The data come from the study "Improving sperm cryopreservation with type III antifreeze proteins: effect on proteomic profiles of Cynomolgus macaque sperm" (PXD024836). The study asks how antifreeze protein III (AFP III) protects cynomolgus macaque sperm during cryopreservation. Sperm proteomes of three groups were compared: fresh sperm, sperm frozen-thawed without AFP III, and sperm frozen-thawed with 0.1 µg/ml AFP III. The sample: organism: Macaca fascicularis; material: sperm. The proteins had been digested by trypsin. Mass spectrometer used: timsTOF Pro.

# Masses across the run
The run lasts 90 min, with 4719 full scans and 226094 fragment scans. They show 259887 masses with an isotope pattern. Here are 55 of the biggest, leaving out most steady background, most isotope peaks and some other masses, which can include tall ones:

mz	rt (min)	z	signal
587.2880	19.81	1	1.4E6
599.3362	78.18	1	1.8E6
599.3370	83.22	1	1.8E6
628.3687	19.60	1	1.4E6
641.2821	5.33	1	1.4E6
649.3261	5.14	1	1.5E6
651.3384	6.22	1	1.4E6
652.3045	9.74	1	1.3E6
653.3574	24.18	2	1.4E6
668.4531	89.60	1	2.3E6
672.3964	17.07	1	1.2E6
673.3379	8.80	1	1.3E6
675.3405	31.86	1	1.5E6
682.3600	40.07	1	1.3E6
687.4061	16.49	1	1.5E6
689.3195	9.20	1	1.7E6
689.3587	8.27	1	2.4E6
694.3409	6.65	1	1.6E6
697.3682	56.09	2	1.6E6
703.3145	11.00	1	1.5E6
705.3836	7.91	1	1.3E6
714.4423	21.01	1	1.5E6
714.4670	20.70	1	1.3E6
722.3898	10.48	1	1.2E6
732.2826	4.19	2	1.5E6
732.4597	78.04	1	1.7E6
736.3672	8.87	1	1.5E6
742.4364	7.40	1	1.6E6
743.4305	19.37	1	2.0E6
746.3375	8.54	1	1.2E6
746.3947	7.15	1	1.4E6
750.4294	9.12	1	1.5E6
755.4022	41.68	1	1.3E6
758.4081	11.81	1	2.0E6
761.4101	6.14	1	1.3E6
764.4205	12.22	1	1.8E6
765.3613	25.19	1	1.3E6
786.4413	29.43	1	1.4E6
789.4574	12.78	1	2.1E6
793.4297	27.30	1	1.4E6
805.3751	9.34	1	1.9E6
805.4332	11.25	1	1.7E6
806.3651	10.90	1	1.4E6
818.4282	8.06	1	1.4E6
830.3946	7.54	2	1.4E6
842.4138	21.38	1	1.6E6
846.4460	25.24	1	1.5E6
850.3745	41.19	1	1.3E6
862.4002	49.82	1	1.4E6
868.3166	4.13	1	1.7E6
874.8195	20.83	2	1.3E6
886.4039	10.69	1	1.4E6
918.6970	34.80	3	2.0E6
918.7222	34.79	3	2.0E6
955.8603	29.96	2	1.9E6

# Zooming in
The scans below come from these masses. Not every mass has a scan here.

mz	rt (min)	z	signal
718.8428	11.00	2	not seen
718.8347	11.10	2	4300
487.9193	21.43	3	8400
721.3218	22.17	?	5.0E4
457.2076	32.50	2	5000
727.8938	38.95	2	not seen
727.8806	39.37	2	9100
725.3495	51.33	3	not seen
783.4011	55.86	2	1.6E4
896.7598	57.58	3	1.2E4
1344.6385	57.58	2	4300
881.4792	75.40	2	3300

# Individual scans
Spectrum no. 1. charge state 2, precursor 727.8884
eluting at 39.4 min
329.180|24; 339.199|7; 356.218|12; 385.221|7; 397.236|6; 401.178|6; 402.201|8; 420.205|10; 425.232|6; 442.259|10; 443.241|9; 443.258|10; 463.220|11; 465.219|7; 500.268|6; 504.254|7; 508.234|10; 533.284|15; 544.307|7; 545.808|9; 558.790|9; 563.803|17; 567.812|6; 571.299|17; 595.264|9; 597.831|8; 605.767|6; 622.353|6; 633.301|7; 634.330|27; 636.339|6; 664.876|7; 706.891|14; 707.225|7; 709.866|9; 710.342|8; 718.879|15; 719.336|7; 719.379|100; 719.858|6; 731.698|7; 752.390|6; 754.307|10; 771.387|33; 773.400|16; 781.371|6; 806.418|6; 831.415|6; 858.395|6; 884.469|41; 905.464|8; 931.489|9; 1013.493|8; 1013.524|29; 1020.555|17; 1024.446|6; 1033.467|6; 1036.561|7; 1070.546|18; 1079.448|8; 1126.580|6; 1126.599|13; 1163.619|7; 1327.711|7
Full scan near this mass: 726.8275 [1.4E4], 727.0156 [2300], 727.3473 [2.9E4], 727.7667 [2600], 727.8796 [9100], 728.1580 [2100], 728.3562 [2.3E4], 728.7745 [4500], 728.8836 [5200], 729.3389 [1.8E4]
Possible identities:
- QSLLELHTLASDK (prob. 0.99)
Explained peaks:
329.180|24 [b3]; 339.199|7 [?]; 356.218|12 [?]; 385.221|7 [?]; 397.236|6 [?]; 401.178|6 [?]; 402.201|8 [?]; 420.205|10 [y4]; 425.232|6 [b4-17]; 442.259|10 [b4]; 443.241|9 [SLLE internal]; 443.258|10 [?]; 463.220|11 [?]; 465.219|7 [?]; 500.268|6 [?]; 504.254|7 [?]; 508.234|10 [?]; 533.284|15 [y5]; 544.307|7 [?]; 545.808|9 [?]; 558.790|9 [?]; 563.803|17 [y10^2]; 567.812|6 [?]; 571.299|17 [b5]; 595.264|9 [?]; 597.831|8 [?]; 605.767|6 [?]; 622.353|6 [?]; 633.301|7 [?]; 634.330|27 [y6]; 636.339|6 [?]; 664.876|7 [?]; 706.891|14 [?]; 707.225|7 [?]; 709.866|9 [?]; 710.342|8 [?]; 718.879|15 [precursor-18^2]; 719.336|7 [?]; 719.379|100 [precursor-17^2]; 719.858|6 [?]; 731.698|7 [?]; 752.390|6 [?]; 754.307|10 [?]; 771.387|33 [y7]; 773.400|16 [?]; 781.371|6 [?]; 806.418|6 [?]; 831.415|6 [?]; 858.395|6 [?]; 884.469|41 [y8]; 905.464|8 [b8-17]; 931.489|9 [?]; 1013.493|8 [?]; 1013.524|29 [?]; 1020.555|17 [?]; 1024.446|6 [?]; 1033.467|6 [?]; 1036.561|7 [?]; 1070.546|18 [?]; 1079.448|8 [?]; 1126.580|6 [?]; 1126.599|13 [y10]; 1163.619|7 [?]; 1327.711|7 [?]

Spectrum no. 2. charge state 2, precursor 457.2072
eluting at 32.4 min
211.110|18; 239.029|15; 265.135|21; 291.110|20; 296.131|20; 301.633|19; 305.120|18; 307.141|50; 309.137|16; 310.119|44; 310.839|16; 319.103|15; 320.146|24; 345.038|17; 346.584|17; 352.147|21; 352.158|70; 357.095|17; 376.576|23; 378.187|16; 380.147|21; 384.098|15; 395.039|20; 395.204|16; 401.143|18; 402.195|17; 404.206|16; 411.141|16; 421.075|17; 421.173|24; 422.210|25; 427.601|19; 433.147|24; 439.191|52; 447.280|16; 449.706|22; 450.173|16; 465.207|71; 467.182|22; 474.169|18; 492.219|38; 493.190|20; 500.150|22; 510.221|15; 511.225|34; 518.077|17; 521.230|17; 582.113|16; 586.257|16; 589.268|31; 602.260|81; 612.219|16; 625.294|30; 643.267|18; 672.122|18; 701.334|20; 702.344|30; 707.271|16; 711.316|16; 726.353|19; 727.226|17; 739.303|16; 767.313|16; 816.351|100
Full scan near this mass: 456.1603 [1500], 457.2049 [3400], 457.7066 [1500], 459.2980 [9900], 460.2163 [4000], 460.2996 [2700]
Possible identities:
- PDVHSAC[Carbamidomethyl]K (prob. 0.99)
Explained peaks:
211.110|18 [?]; 239.029|15 [?]; 265.135|21 [?]; 291.110|20 [?]; 296.131|20 [HSA internal]; 301.633|19 [y5^2]; 305.120|18 [?]; 307.141|50 [y2]; 309.137|16 [?]; 310.119|44 [?]; 310.839|16 [?]; 319.103|15 [SAC[Carbamidomethyl] internal]; 320.146|24 [?]; 345.038|17 [?]; 346.584|17 [?]; 352.147|21 [?]; 352.158|70 [DVH internal]; 357.095|17 [?]; 376.576|23 [?]; 378.187|16 [y3]; 380.147|21 [?]; 384.098|15 [?]; 395.039|20 [?]; 395.204|16 [?]; 401.143|18 [?]; 402.195|17 [?]; 404.206|16 [?]; 411.141|16 [?]; 421.075|17 [?]; 421.173|24 [?]; 422.210|25 [?]; 427.601|19 [?]; 433.147|24 [?]; 439.191|52 [DVHS internal]; 447.280|16 [?]; 449.706|22 [?]; 450.173|16 [?]; 465.207|71 [y4]; 467.182|22 [?]; 474.169|18 [?]; 492.219|38 [?]; 493.190|20 [?]; 500.150|22 [?]; 510.221|15 [?]; 511.225|34 [?]; 518.077|17 [?]; 521.230|17 [?]; 582.113|16 [?]; 586.257|16 [?]; 589.268|31 [b6-18]; 602.260|81 [y5]; 612.219|16 [?]; 625.294|30 [?]; 643.267|18 [?]; 672.122|18 [?]; 701.334|20 [y6]; 702.344|30 [?]; 707.271|16 [?]; 711.316|16 [?]; 726.353|19 [?]; 727.226|17 [?]; 739.303|16 [?]; 767.313|16 [b7]; 816.351|100 [y7]

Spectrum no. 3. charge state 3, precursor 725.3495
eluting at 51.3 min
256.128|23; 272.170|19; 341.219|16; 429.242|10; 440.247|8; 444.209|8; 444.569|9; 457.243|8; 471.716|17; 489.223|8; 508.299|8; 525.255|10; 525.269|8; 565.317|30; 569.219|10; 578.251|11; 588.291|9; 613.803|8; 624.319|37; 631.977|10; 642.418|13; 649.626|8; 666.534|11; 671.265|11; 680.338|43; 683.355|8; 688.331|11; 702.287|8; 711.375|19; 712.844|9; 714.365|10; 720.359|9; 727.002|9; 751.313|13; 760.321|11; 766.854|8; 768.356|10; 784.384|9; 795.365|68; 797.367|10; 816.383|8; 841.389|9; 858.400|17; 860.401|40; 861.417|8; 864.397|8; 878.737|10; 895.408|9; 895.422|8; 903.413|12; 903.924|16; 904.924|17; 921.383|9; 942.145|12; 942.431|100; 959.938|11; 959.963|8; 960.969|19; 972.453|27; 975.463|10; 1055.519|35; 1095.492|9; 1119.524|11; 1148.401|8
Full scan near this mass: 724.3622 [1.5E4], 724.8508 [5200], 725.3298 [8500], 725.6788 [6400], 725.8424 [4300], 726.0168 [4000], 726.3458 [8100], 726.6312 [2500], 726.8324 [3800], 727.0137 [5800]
Possible identities:
- SPAISSVSENFIFDDGVHPR (prob. 0.99)
Explained peaks:
256.128|23 [b3]; 272.170|19 [y2]; 341.219|16 [?]; 429.242|10 [?]; 440.247|8 [?]; 444.209|8 [?]; 444.569|9 [?]; 457.243|8 [?]; 471.716|17 [y8^2]; 489.223|8 [?]; 508.299|8 [y4]; 525.255|10 [?]; 525.269|8 [b6-18]; 565.317|30 [y5]; 569.219|10 [?]; 578.251|11 [?]; 588.291|9 [?]; 613.803|8 [?]; 624.319|37 [b7-18]; 631.977|10 [?]; 642.418|13 [?]; 649.626|8 [?]; 666.534|11 [?]; 671.265|11 [?]; 680.338|43 [y6]; 683.355|8 [?]; 688.331|11 [?]; 702.287|8 [?]; 711.375|19 [b8-18]; 712.844|9 [?]; 714.365|10 [?]; 720.359|9 [?]; 727.002|9 [?]; 751.313|13 [?]; 760.321|11 [?]; 766.854|8 [y13^2]; 768.356|10 [?]; 784.384|9 [?]; 795.365|68 [y7]; 797.367|10 [?]; 816.383|8 [y14^2]; 841.389|9 [?]; 858.400|17 [b9]; 860.401|40 [?]; 861.417|8 [?]; 864.397|8 [?]; 878.737|10 [?]; 895.408|9 [?]; 895.422|8 [?]; 903.413|12 [y16^2]; 903.924|16 [?]; 904.924|17 [?]; 921.383|9 [?]; 942.145|12 [?]; 942.431|100 [y8]; 959.938|11 [?]; 959.963|8 [y17^2]; 960.969|19 [?]; 972.453|27 [b10]; 975.463|10 [?]; 1055.519|35 [y9]; 1095.492|9 [?]; 1119.524|11 [b11]; 1148.401|8 [?]

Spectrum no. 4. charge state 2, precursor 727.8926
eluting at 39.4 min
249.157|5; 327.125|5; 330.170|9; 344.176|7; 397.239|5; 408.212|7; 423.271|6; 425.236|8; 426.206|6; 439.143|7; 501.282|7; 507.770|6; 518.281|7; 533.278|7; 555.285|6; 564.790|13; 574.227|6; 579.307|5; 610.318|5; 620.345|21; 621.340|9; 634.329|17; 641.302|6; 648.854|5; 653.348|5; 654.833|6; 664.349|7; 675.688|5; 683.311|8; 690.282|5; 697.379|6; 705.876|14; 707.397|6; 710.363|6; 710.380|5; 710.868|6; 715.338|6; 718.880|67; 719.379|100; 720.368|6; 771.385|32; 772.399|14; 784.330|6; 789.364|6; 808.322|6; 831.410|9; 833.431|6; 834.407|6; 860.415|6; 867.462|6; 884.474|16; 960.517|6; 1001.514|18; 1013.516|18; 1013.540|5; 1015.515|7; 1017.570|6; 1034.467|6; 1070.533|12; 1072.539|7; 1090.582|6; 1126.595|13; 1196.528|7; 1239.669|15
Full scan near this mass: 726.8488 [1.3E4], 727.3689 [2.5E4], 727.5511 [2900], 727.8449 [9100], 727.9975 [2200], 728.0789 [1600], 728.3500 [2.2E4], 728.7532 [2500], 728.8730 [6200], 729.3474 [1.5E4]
Same precursor as scan 1 and at about the same time. The peaks in common include scan 1's y5, y6, y7, y8 and y10.
Possible identities:
- QSLLELHTLASDK (prob. 0.99)
Explained peaks:
249.157|5 [?]; 327.125|5 [?]; 330.170|9 [?]; 344.176|7 [?]; 397.239|5 [?]; 408.212|7 [?]; 423.271|6 [?]; 425.236|8 [b4-17]; 426.206|6 [?]; 439.143|7 [?]; 501.282|7 [?]; 507.770|6 [?]; 518.281|7 [b9^2]; 533.278|7 [y5]; 555.285|6 [y10-17^2]; 564.790|13 [?]; 574.227|6 [?]; 579.307|5 [?]; 610.318|5 [?]; 620.345|21 [y11^2]; 621.340|9 [?]; 634.329|17 [y6]; 641.302|6 [?]; 648.854|5 [?]; 653.348|5 [?]; 654.833|6 [b12^2]; 664.349|7 [?]; 675.688|5 [?]; 683.311|8 [?]; 690.282|5 [?]; 697.379|6 [?]; 705.876|14 [?]; 707.397|6 [?]; 710.363|6 [?]; 710.380|5 [?]; 710.868|6 [?]; 715.338|6 [?]; 718.880|67 [precursor-18^2]; 719.379|100 [precursor-17^2]; 720.368|6 [?]; 771.385|32 [y7]; 772.399|14 [?]; 784.330|6 [?]; 789.364|6 [?]; 808.322|6 [?]; 831.410|9 [?]; 833.431|6 [?]; 834.407|6 [?]; 860.415|6 [?]; 867.462|6 [y8-17]; 884.474|16 [y8]; 960.517|6 [?]; 1001.514|18 [?]; 1013.516|18 [y9]; 1013.540|5 [?]; 1015.515|7 [?]; 1017.570|6 [b9-18]; 1034.467|6 [?]; 1070.533|12 [?]; 1072.539|7 [?]; 1090.582|6 [?]; 1126.595|13 [y10]; 1196.528|7 [?]; 1239.669|15 [y11]

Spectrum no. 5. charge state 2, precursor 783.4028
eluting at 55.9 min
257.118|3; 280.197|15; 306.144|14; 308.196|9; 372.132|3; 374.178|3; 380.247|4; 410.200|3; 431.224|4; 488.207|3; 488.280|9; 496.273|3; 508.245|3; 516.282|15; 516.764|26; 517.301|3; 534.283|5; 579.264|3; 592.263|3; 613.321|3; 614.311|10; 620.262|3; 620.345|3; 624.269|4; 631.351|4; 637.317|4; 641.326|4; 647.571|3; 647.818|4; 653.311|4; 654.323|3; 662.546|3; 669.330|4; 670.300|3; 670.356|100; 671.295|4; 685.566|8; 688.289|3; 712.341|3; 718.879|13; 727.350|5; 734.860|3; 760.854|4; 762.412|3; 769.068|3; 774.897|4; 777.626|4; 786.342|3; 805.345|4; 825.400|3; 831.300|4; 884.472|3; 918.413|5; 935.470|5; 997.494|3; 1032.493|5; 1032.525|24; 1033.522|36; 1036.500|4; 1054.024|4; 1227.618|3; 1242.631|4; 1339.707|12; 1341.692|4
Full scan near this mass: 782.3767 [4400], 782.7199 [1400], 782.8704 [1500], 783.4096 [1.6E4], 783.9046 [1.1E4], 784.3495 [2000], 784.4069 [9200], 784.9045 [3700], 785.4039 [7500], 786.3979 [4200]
Possible identities:
- EPPPLPPNMTFGIR (prob. 0.90)
Explained peaks:
257.118|3 [?]; 280.197|15 [?]; 306.144|14 [b3-18]; 308.196|9 [PPL internal]; 372.132|3 [?]; 374.178|3 [?]; 380.247|4 [?]; 410.200|3 [?]; 431.224|4 [?]; 488.207|3 [?]; 488.280|9 [?]; 496.273|3 [?]; 508.245|3 [y9-17^2]; 516.282|15 [b5-18]; 516.764|26 [y9^2]; 517.301|3 [?]; 534.283|5 [b5]; 579.264|3 [?]; 592.263|3 [?]; 613.321|3 [y11-17^2]; 614.311|10 [?]; 620.262|3 [?]; 620.345|3 [?]; 624.269|4 [?]; 631.351|4 [b6]; 637.317|4 [?]; 641.326|4 [?]; 647.571|3 [?]; 647.818|4 [?]; 653.311|4 [?]; 654.323|3 [?]; 662.546|3 [?]; 669.330|4 [?]; 670.300|3 [?]; 670.356|100 [y12^2]; 671.295|4 [?]; 685.566|8 [?]; 688.289|3 [?]; 712.341|3 [?]; 718.879|13 [y13^2]; 727.350|5 [?]; 734.860|3 [?]; 760.854|4 [?]; 762.412|3 [?]; 769.068|3 [?]; 774.897|4 [precursor-17^2]; 777.626|4 [?]; 786.342|3 [?]; 805.345|4 [?]; 825.400|3 [b8-17]; 831.300|4 [?]; 884.472|3 [?]; 918.413|5 [?]; 935.470|5 [y8]; 997.494|3 [?]; 1032.493|5 [?]; 1032.525|24 [y9]; 1033.522|36 [?]; 1036.500|4 [?]; 1054.024|4 [?]; 1227.618|3 [?]; 1242.631|4 [y11]; 1339.707|12 [y12]; 1341.692|4 [?]

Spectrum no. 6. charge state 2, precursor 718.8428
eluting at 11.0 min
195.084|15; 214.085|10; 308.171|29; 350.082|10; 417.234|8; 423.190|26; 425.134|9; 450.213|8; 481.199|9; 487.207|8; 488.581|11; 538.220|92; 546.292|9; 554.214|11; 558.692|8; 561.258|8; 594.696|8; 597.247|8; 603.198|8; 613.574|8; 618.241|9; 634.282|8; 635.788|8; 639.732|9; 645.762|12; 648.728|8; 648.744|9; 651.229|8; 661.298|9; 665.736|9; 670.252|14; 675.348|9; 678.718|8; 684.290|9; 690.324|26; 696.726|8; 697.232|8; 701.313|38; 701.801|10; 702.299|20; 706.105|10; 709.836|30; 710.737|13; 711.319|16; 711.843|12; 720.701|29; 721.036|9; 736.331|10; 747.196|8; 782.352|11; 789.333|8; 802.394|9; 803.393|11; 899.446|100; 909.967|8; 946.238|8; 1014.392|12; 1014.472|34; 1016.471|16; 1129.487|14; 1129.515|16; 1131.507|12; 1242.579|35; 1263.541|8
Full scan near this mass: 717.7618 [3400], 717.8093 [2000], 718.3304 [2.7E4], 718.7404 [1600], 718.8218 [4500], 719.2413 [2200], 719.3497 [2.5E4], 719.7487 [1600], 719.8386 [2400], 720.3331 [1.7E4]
Possible identities:
- GHLDDPAGQEIER (prob. 0.90)
Explained peaks:
195.084|15 [b2]; 214.085|10 [?]; 308.171|29 [b3]; 350.082|10 [?]; 417.234|8 [y3]; 423.190|26 [b4]; 425.134|9 [?]; 450.213|8 [?]; 481.199|9 [HLDD internal]; 487.207|8 [?]; 488.581|11 [?]; 538.220|92 [b5]; 546.292|9 [?]; 554.214|11 [?]; 558.692|8 [?]; 561.258|8 [?]; 594.696|8 [?]; 597.247|8 [?]; 603.198|8 [?]; 613.574|8 [?]; 618.241|9 [?]; 634.282|8 [?]; 635.788|8 [?]; 639.732|9 [?]; 645.762|12 [?]; 648.728|8 [?]; 648.744|9 [?]; 651.229|8 [?]; 661.298|9 [?]; 665.736|9 [?]; 670.252|14 [?]; 675.348|9 [?]; 678.718|8 [?]; 684.290|9 [?]; 690.324|26 [y12^2]; 696.726|8 [?]; 697.232|8 [?]; 701.313|38 [?]; 701.801|10 [?]; 702.299|20 [?]; 706.105|10 [?]; 709.836|30 [precursor-18^2]; 710.737|13 [?]; 711.319|16 [?]; 711.843|12 [?]; 720.701|29 [?]; 721.036|9 [?]; 736.331|10 [?]; 747.196|8 [?]; 782.352|11 [?]; 789.333|8 [?]; 802.394|9 [y7]; 803.393|11 [?]; 899.446|100 [y8]; 909.967|8 [?]; 946.238|8 [?]; 1014.392|12 [?]; 1014.472|34 [y9]; 1016.471|16 [?]; 1129.487|14 [?]; 1129.515|16 [y10]; 1131.507|12 [?]; 1242.579|35 [y11]; 1263.541|8 [?]

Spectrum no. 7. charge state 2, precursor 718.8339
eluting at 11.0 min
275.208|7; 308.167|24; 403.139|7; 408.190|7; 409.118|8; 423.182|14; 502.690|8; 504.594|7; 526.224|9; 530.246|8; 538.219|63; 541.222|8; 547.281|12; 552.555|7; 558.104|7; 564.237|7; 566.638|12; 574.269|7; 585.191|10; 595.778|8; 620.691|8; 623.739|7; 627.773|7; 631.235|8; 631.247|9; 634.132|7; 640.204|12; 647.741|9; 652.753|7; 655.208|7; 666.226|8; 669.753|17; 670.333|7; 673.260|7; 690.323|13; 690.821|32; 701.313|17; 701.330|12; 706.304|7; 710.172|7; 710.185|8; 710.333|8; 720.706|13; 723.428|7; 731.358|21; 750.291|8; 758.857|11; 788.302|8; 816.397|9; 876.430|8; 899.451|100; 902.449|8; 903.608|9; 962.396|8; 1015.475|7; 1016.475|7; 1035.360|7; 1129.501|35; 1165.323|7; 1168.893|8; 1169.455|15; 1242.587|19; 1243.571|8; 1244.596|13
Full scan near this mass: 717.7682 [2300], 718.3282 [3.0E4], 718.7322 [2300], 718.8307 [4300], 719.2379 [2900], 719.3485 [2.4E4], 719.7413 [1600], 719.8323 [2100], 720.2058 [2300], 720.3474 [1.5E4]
The same precursor as scan 6 and at about the same time. Shared peaks include scan 6's b3, b5, y8, y10, y11 and y12^2.
Possible identities:
- GHLDDPAGQEIER (prob. 0.85)
Explained peaks:
275.208|7 [?]; 308.167|24 [b3]; 403.139|7 [?]; 408.190|7 [?]; 409.118|8 [?]; 423.182|14 [?]; 502.690|8 [?]; 504.594|7 [?]; 526.224|9 [?]; 530.246|8 [?]; 538.219|63 [b5]; 541.222|8 [?]; 547.281|12 [?]; 552.555|7 [?]; 558.104|7 [?]; 564.237|7 [?]; 566.638|12 [?]; 574.269|7 [?]; 585.191|10 [?]; 595.778|8 [?]; 620.691|8 [?]; 623.739|7 [?]; 627.773|7 [?]; 631.235|8 [?]; 631.247|9 [?]; 634.132|7 [?]; 640.204|12 [?]; 647.741|9 [?]; 652.753|7 [?]; 655.208|7 [?]; 666.226|8 [?]; 669.753|17 [?]; 670.333|7 [?]; 673.260|7 [?]; 690.323|13 [y12^2]; 690.821|32 [?]; 701.313|17 [?]; 701.330|12 [?]; 706.304|7 [b7]; 710.172|7 [?]; 710.185|8 [?]; 710.333|8 [?]; 720.706|13 [?]; 723.428|7 [?]; 731.358|21 [y6]; 750.291|8 [?]; 758.857|11 [?]; 788.302|8 [?]; 816.397|9 [?]; 876.430|8 [?]; 899.451|100 [y8]; 902.449|8 [?]; 903.608|9 [?]; 962.396|8 [?]; 1015.475|7 [?]; 1016.475|7 [?]; 1035.360|7 [?]; 1129.501|35 [y10]; 1165.323|7 [?]; 1168.893|8 [?]; 1169.455|15 [?]; 1242.587|19 [y11]; 1243.571|8 [?]; 1244.596|13 [?]

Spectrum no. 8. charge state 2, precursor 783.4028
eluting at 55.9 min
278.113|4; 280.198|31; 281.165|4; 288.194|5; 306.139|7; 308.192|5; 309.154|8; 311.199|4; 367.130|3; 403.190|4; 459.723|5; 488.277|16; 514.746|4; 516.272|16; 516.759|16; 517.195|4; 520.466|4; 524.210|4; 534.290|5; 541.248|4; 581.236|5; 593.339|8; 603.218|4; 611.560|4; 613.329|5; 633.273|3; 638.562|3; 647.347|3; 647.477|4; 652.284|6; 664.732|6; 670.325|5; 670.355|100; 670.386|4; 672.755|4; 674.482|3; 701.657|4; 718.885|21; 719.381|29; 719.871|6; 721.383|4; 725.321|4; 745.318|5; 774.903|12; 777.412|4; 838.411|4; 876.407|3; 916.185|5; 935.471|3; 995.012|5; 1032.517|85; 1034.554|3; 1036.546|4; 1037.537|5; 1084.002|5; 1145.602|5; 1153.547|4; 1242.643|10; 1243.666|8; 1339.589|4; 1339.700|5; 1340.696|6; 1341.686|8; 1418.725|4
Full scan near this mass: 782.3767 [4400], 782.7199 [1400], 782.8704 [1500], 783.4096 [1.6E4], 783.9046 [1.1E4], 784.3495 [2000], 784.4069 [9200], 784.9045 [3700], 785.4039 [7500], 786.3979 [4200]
The same precursor as scan 5 and at about the same time. Recurring here: that scan's b5, y8, y9, y9^2, y11, y12, y12^2 and y13^2.
Possible identities:
- EPPPLPPNMTFGIR (prob. 0.99)
Explained peaks:
278.113|4 [?]; 280.198|31 [?]; 281.165|4 [?]; 288.194|5 [y2]; 306.139|7 [b3-18]; 308.192|5 [PPL internal]; 309.154|8 [PPN internal]; 311.199|4 [?]; 367.130|3 [?]; 403.190|4 [b4-18]; 459.723|5 [y8-17^2]; 488.277|16 [?]; 514.746|4 [?]; 516.272|16 [b5-18]; 516.759|16 [y9^2]; 517.195|4 [?]; 520.466|4 [?]; 524.210|4 [?]; 534.290|5 [b5]; 541.248|4 [?]; 581.236|5 [?]; 593.339|8 [y5]; 603.218|4 [?]; 611.560|4 [?]; 613.329|5 [b6-18]; 633.273|3 [?]; 638.562|3 [?]; 647.347|3 [?]; 647.477|4 [?]; 652.284|6 [?]; 664.732|6 [?]; 670.325|5 [?]; 670.355|100 [y12^2]; 670.386|4 [?]; 672.755|4 [?]; 674.482|3 [?]; 701.657|4 [?]; 718.885|21 [y13^2]; 719.381|29 [y13^2 isotope]; 719.871|6 [?]; 721.383|4 [?]; 725.321|4 [?]; 745.318|5 [?]; 774.903|12 [precursor-17^2]; 777.412|4 [?]; 838.411|4 [y7]; 876.407|3 [?]; 916.185|5 [?]; 935.471|3 [y8]; 995.012|5 [?]; 1032.517|85 [y9]; 1034.554|3 [?]; 1036.546|4 [?]; 1037.537|5 [?]; 1084.002|5 [?]; 1145.602|5 [y10]; 1153.547|4 [?]; 1242.643|10 [y11]; 1243.666|8 [?]; 1339.589|4 [?]; 1339.700|5 [y12]; 1340.696|6 [y12 isotope]; 1341.686|8 [?]; 1418.725|4 [y13-18]

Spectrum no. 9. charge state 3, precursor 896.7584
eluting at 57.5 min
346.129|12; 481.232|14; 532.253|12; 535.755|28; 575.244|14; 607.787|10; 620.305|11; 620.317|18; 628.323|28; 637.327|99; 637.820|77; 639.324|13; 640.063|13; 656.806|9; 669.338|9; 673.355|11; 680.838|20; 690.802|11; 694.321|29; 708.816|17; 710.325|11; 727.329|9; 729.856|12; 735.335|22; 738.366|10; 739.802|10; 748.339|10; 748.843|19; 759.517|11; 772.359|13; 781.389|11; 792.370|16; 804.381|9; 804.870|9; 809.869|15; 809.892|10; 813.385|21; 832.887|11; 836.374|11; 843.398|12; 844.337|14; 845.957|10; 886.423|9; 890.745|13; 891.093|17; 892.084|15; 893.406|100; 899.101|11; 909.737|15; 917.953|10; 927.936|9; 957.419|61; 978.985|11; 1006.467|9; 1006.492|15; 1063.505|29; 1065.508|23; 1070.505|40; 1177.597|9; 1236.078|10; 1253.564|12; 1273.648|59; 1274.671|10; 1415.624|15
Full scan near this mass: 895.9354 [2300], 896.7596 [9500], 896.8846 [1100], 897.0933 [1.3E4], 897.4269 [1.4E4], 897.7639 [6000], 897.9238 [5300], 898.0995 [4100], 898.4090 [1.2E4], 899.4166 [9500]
Possible identities:
- SPGGSSGGEGALIGSGGSPLGLGTDMGGSIR (prob. 0.90)
Explained peaks:
346.129|12 [?]; 481.232|14 [?]; 532.253|12 [y11^2]; 535.755|28 [?]; 575.244|14 [?]; 607.787|10 [?]; 620.305|11 [?]; 620.317|18 [y6]; 628.323|28 [y13-18^2]; 637.327|99 [y13^2]; 637.820|77 [?]; 639.324|13 [?]; 640.063|13 [?]; 656.806|9 [?]; 669.338|9 [?]; 673.355|11 [?]; 680.838|20 [y14^2]; 690.802|11 [?]; 694.321|29 [?]; 708.816|17 [?]; 710.325|11 [?]; 727.329|9 [?]; 729.856|12 [?]; 735.335|22 [y7]; 738.366|10 [?]; 739.802|10 [?]; 748.339|10 [?]; 748.843|19 [?]; 759.517|11 [?]; 772.359|13 [?]; 781.389|11 [y17^2]; 792.370|16 [?]; 804.381|9 [?]; 804.870|9 [?]; 809.869|15 [?]; 809.892|10 [y18^2]; 813.385|21 [?]; 832.887|11 [?]; 836.374|11 [y8]; 843.398|12 [?]; 844.337|14 [b11]; 845.957|10 [?]; 886.423|9 [?]; 890.745|13 [precursor-18^3]; 891.093|17 [precursor-17^3]; 892.084|15 [?]; 893.406|100 [y9]; 899.101|11 [?]; 909.737|15 [?]; 917.953|10 [?]; 927.936|9 [?]; 957.419|61 [b12]; 978.985|11 [?]; 1006.467|9 [?]; 1006.492|15 [y10]; 1063.505|29 [y11]; 1065.508|23 [?]; 1070.505|40 [b13]; 1177.597|9 [?]; 1236.078|10 [?]; 1253.564|12 [b16-18]; 1273.648|59 [y13]; 1274.671|10 [?]; 1415.624|15 [b18]

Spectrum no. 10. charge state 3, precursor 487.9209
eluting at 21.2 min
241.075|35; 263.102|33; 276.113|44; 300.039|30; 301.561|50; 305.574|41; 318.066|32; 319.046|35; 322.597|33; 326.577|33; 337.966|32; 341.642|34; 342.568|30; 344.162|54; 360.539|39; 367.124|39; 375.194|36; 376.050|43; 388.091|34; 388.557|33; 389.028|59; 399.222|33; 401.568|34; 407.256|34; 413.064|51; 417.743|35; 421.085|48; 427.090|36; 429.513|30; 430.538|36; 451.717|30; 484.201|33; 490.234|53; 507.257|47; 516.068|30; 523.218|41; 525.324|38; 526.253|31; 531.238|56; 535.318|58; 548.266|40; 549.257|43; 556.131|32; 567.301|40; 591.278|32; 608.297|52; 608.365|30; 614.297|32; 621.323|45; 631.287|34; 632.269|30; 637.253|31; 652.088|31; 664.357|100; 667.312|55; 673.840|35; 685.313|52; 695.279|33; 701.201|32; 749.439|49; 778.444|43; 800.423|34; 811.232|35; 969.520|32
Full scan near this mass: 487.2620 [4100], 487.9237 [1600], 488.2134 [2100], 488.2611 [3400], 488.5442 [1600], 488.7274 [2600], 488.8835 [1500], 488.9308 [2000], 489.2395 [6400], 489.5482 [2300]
Possible identities: not identified

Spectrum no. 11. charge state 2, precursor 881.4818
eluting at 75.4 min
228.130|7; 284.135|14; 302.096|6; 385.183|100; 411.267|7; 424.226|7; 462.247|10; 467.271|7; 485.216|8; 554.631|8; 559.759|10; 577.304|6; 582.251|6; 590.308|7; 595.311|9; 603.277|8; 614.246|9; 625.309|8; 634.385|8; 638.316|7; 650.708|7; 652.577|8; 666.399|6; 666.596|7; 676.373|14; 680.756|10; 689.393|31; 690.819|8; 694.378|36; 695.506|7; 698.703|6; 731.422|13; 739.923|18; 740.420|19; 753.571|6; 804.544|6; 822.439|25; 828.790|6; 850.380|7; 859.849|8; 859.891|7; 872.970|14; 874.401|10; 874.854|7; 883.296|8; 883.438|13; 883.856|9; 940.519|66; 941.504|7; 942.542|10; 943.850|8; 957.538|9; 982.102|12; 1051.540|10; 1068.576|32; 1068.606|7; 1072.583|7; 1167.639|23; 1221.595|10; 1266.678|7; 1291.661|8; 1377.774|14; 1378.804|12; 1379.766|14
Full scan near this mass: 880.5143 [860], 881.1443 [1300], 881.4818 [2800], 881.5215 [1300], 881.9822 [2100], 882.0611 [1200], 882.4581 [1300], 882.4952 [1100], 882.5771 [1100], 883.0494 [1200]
Possible identities:
- PWTPLVQPVC[Carbamidomethyl]LPNIK (prob. 0.90)
Explained peaks:
228.130|7 [VQ internal]; 284.135|14 [b2]; 302.096|6 [?]; 385.183|100 [b3]; 411.267|7 [?]; 424.226|7 [?]; 462.247|10 [y8-17^2]; 467.271|7 [?]; 485.216|8 [?]; 554.631|8 [?]; 559.759|10 [?]; 577.304|6 [b5-18]; 582.251|6 [?]; 590.308|7 [?]; 595.311|9 [b5]; 603.277|8 [?]; 614.246|9 [?]; 625.309|8 [?]; 634.385|8 [PLVQPV internal]; 638.316|7 [?]; 650.708|7 [?]; 652.577|8 [?]; 666.399|6 [?]; 666.596|7 [?]; 676.373|14 [b6-18]; 680.756|10 [?]; 689.393|31 [y12^2]; 690.819|8 [?]; 694.378|36 [b6]; 695.506|7 [?]; 698.703|6 [?]; 731.422|13 [?]; 739.923|18 [y13^2]; 740.420|19 [y13^2 isotope]; 753.571|6 [?]; 804.544|6 [?]; 822.439|25 [b7]; 828.790|6 [?]; 850.380|7 [?]; 859.849|8 [?]; 859.891|7 [?]; 872.970|14 [precursor-17^2]; 874.401|10 [?]; 874.854|7 [?]; 883.296|8 [?]; 883.438|13 [?]; 883.856|9 [?]; 940.519|66 [y8]; 941.504|7 [?]; 942.542|10 [?]; 943.850|8 [?]; 957.538|9 [?]; 982.102|12 [?]; 1051.540|10 [y9-17]; 1068.576|32 [y9]; 1068.606|7 [?]; 1072.583|7 [?]; 1167.639|23 [y10]; 1221.595|10 [?]; 1266.678|7 [?]; 1291.661|8 [b11]; 1377.774|14 [y12]; 1378.804|12 [?]; 1379.766|14 [?]

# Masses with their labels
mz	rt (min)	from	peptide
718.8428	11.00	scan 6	GHLDDPAGQEIER
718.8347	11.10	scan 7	GHLDDPAGQEIER
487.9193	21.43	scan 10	unknown
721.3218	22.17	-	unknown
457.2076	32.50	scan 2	PDVHSAC[Carbamidomethyl]K
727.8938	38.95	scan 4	QSLLELHTLASDK
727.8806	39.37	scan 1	QSLLELHTLASDK
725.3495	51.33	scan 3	SPAISSVSENFIFDDGVHPR
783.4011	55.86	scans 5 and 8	EPPPLPPNMTFGIR
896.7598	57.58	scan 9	SPGGSSGGEGALIGSGGSPLGLGTDMGGSIR
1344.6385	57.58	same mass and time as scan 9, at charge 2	SPGGSSGGEGALIGSGGSPLGLGTDMGGSIR
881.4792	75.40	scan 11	PWTPLVQPVC[Carbamidomethyl]LPNIK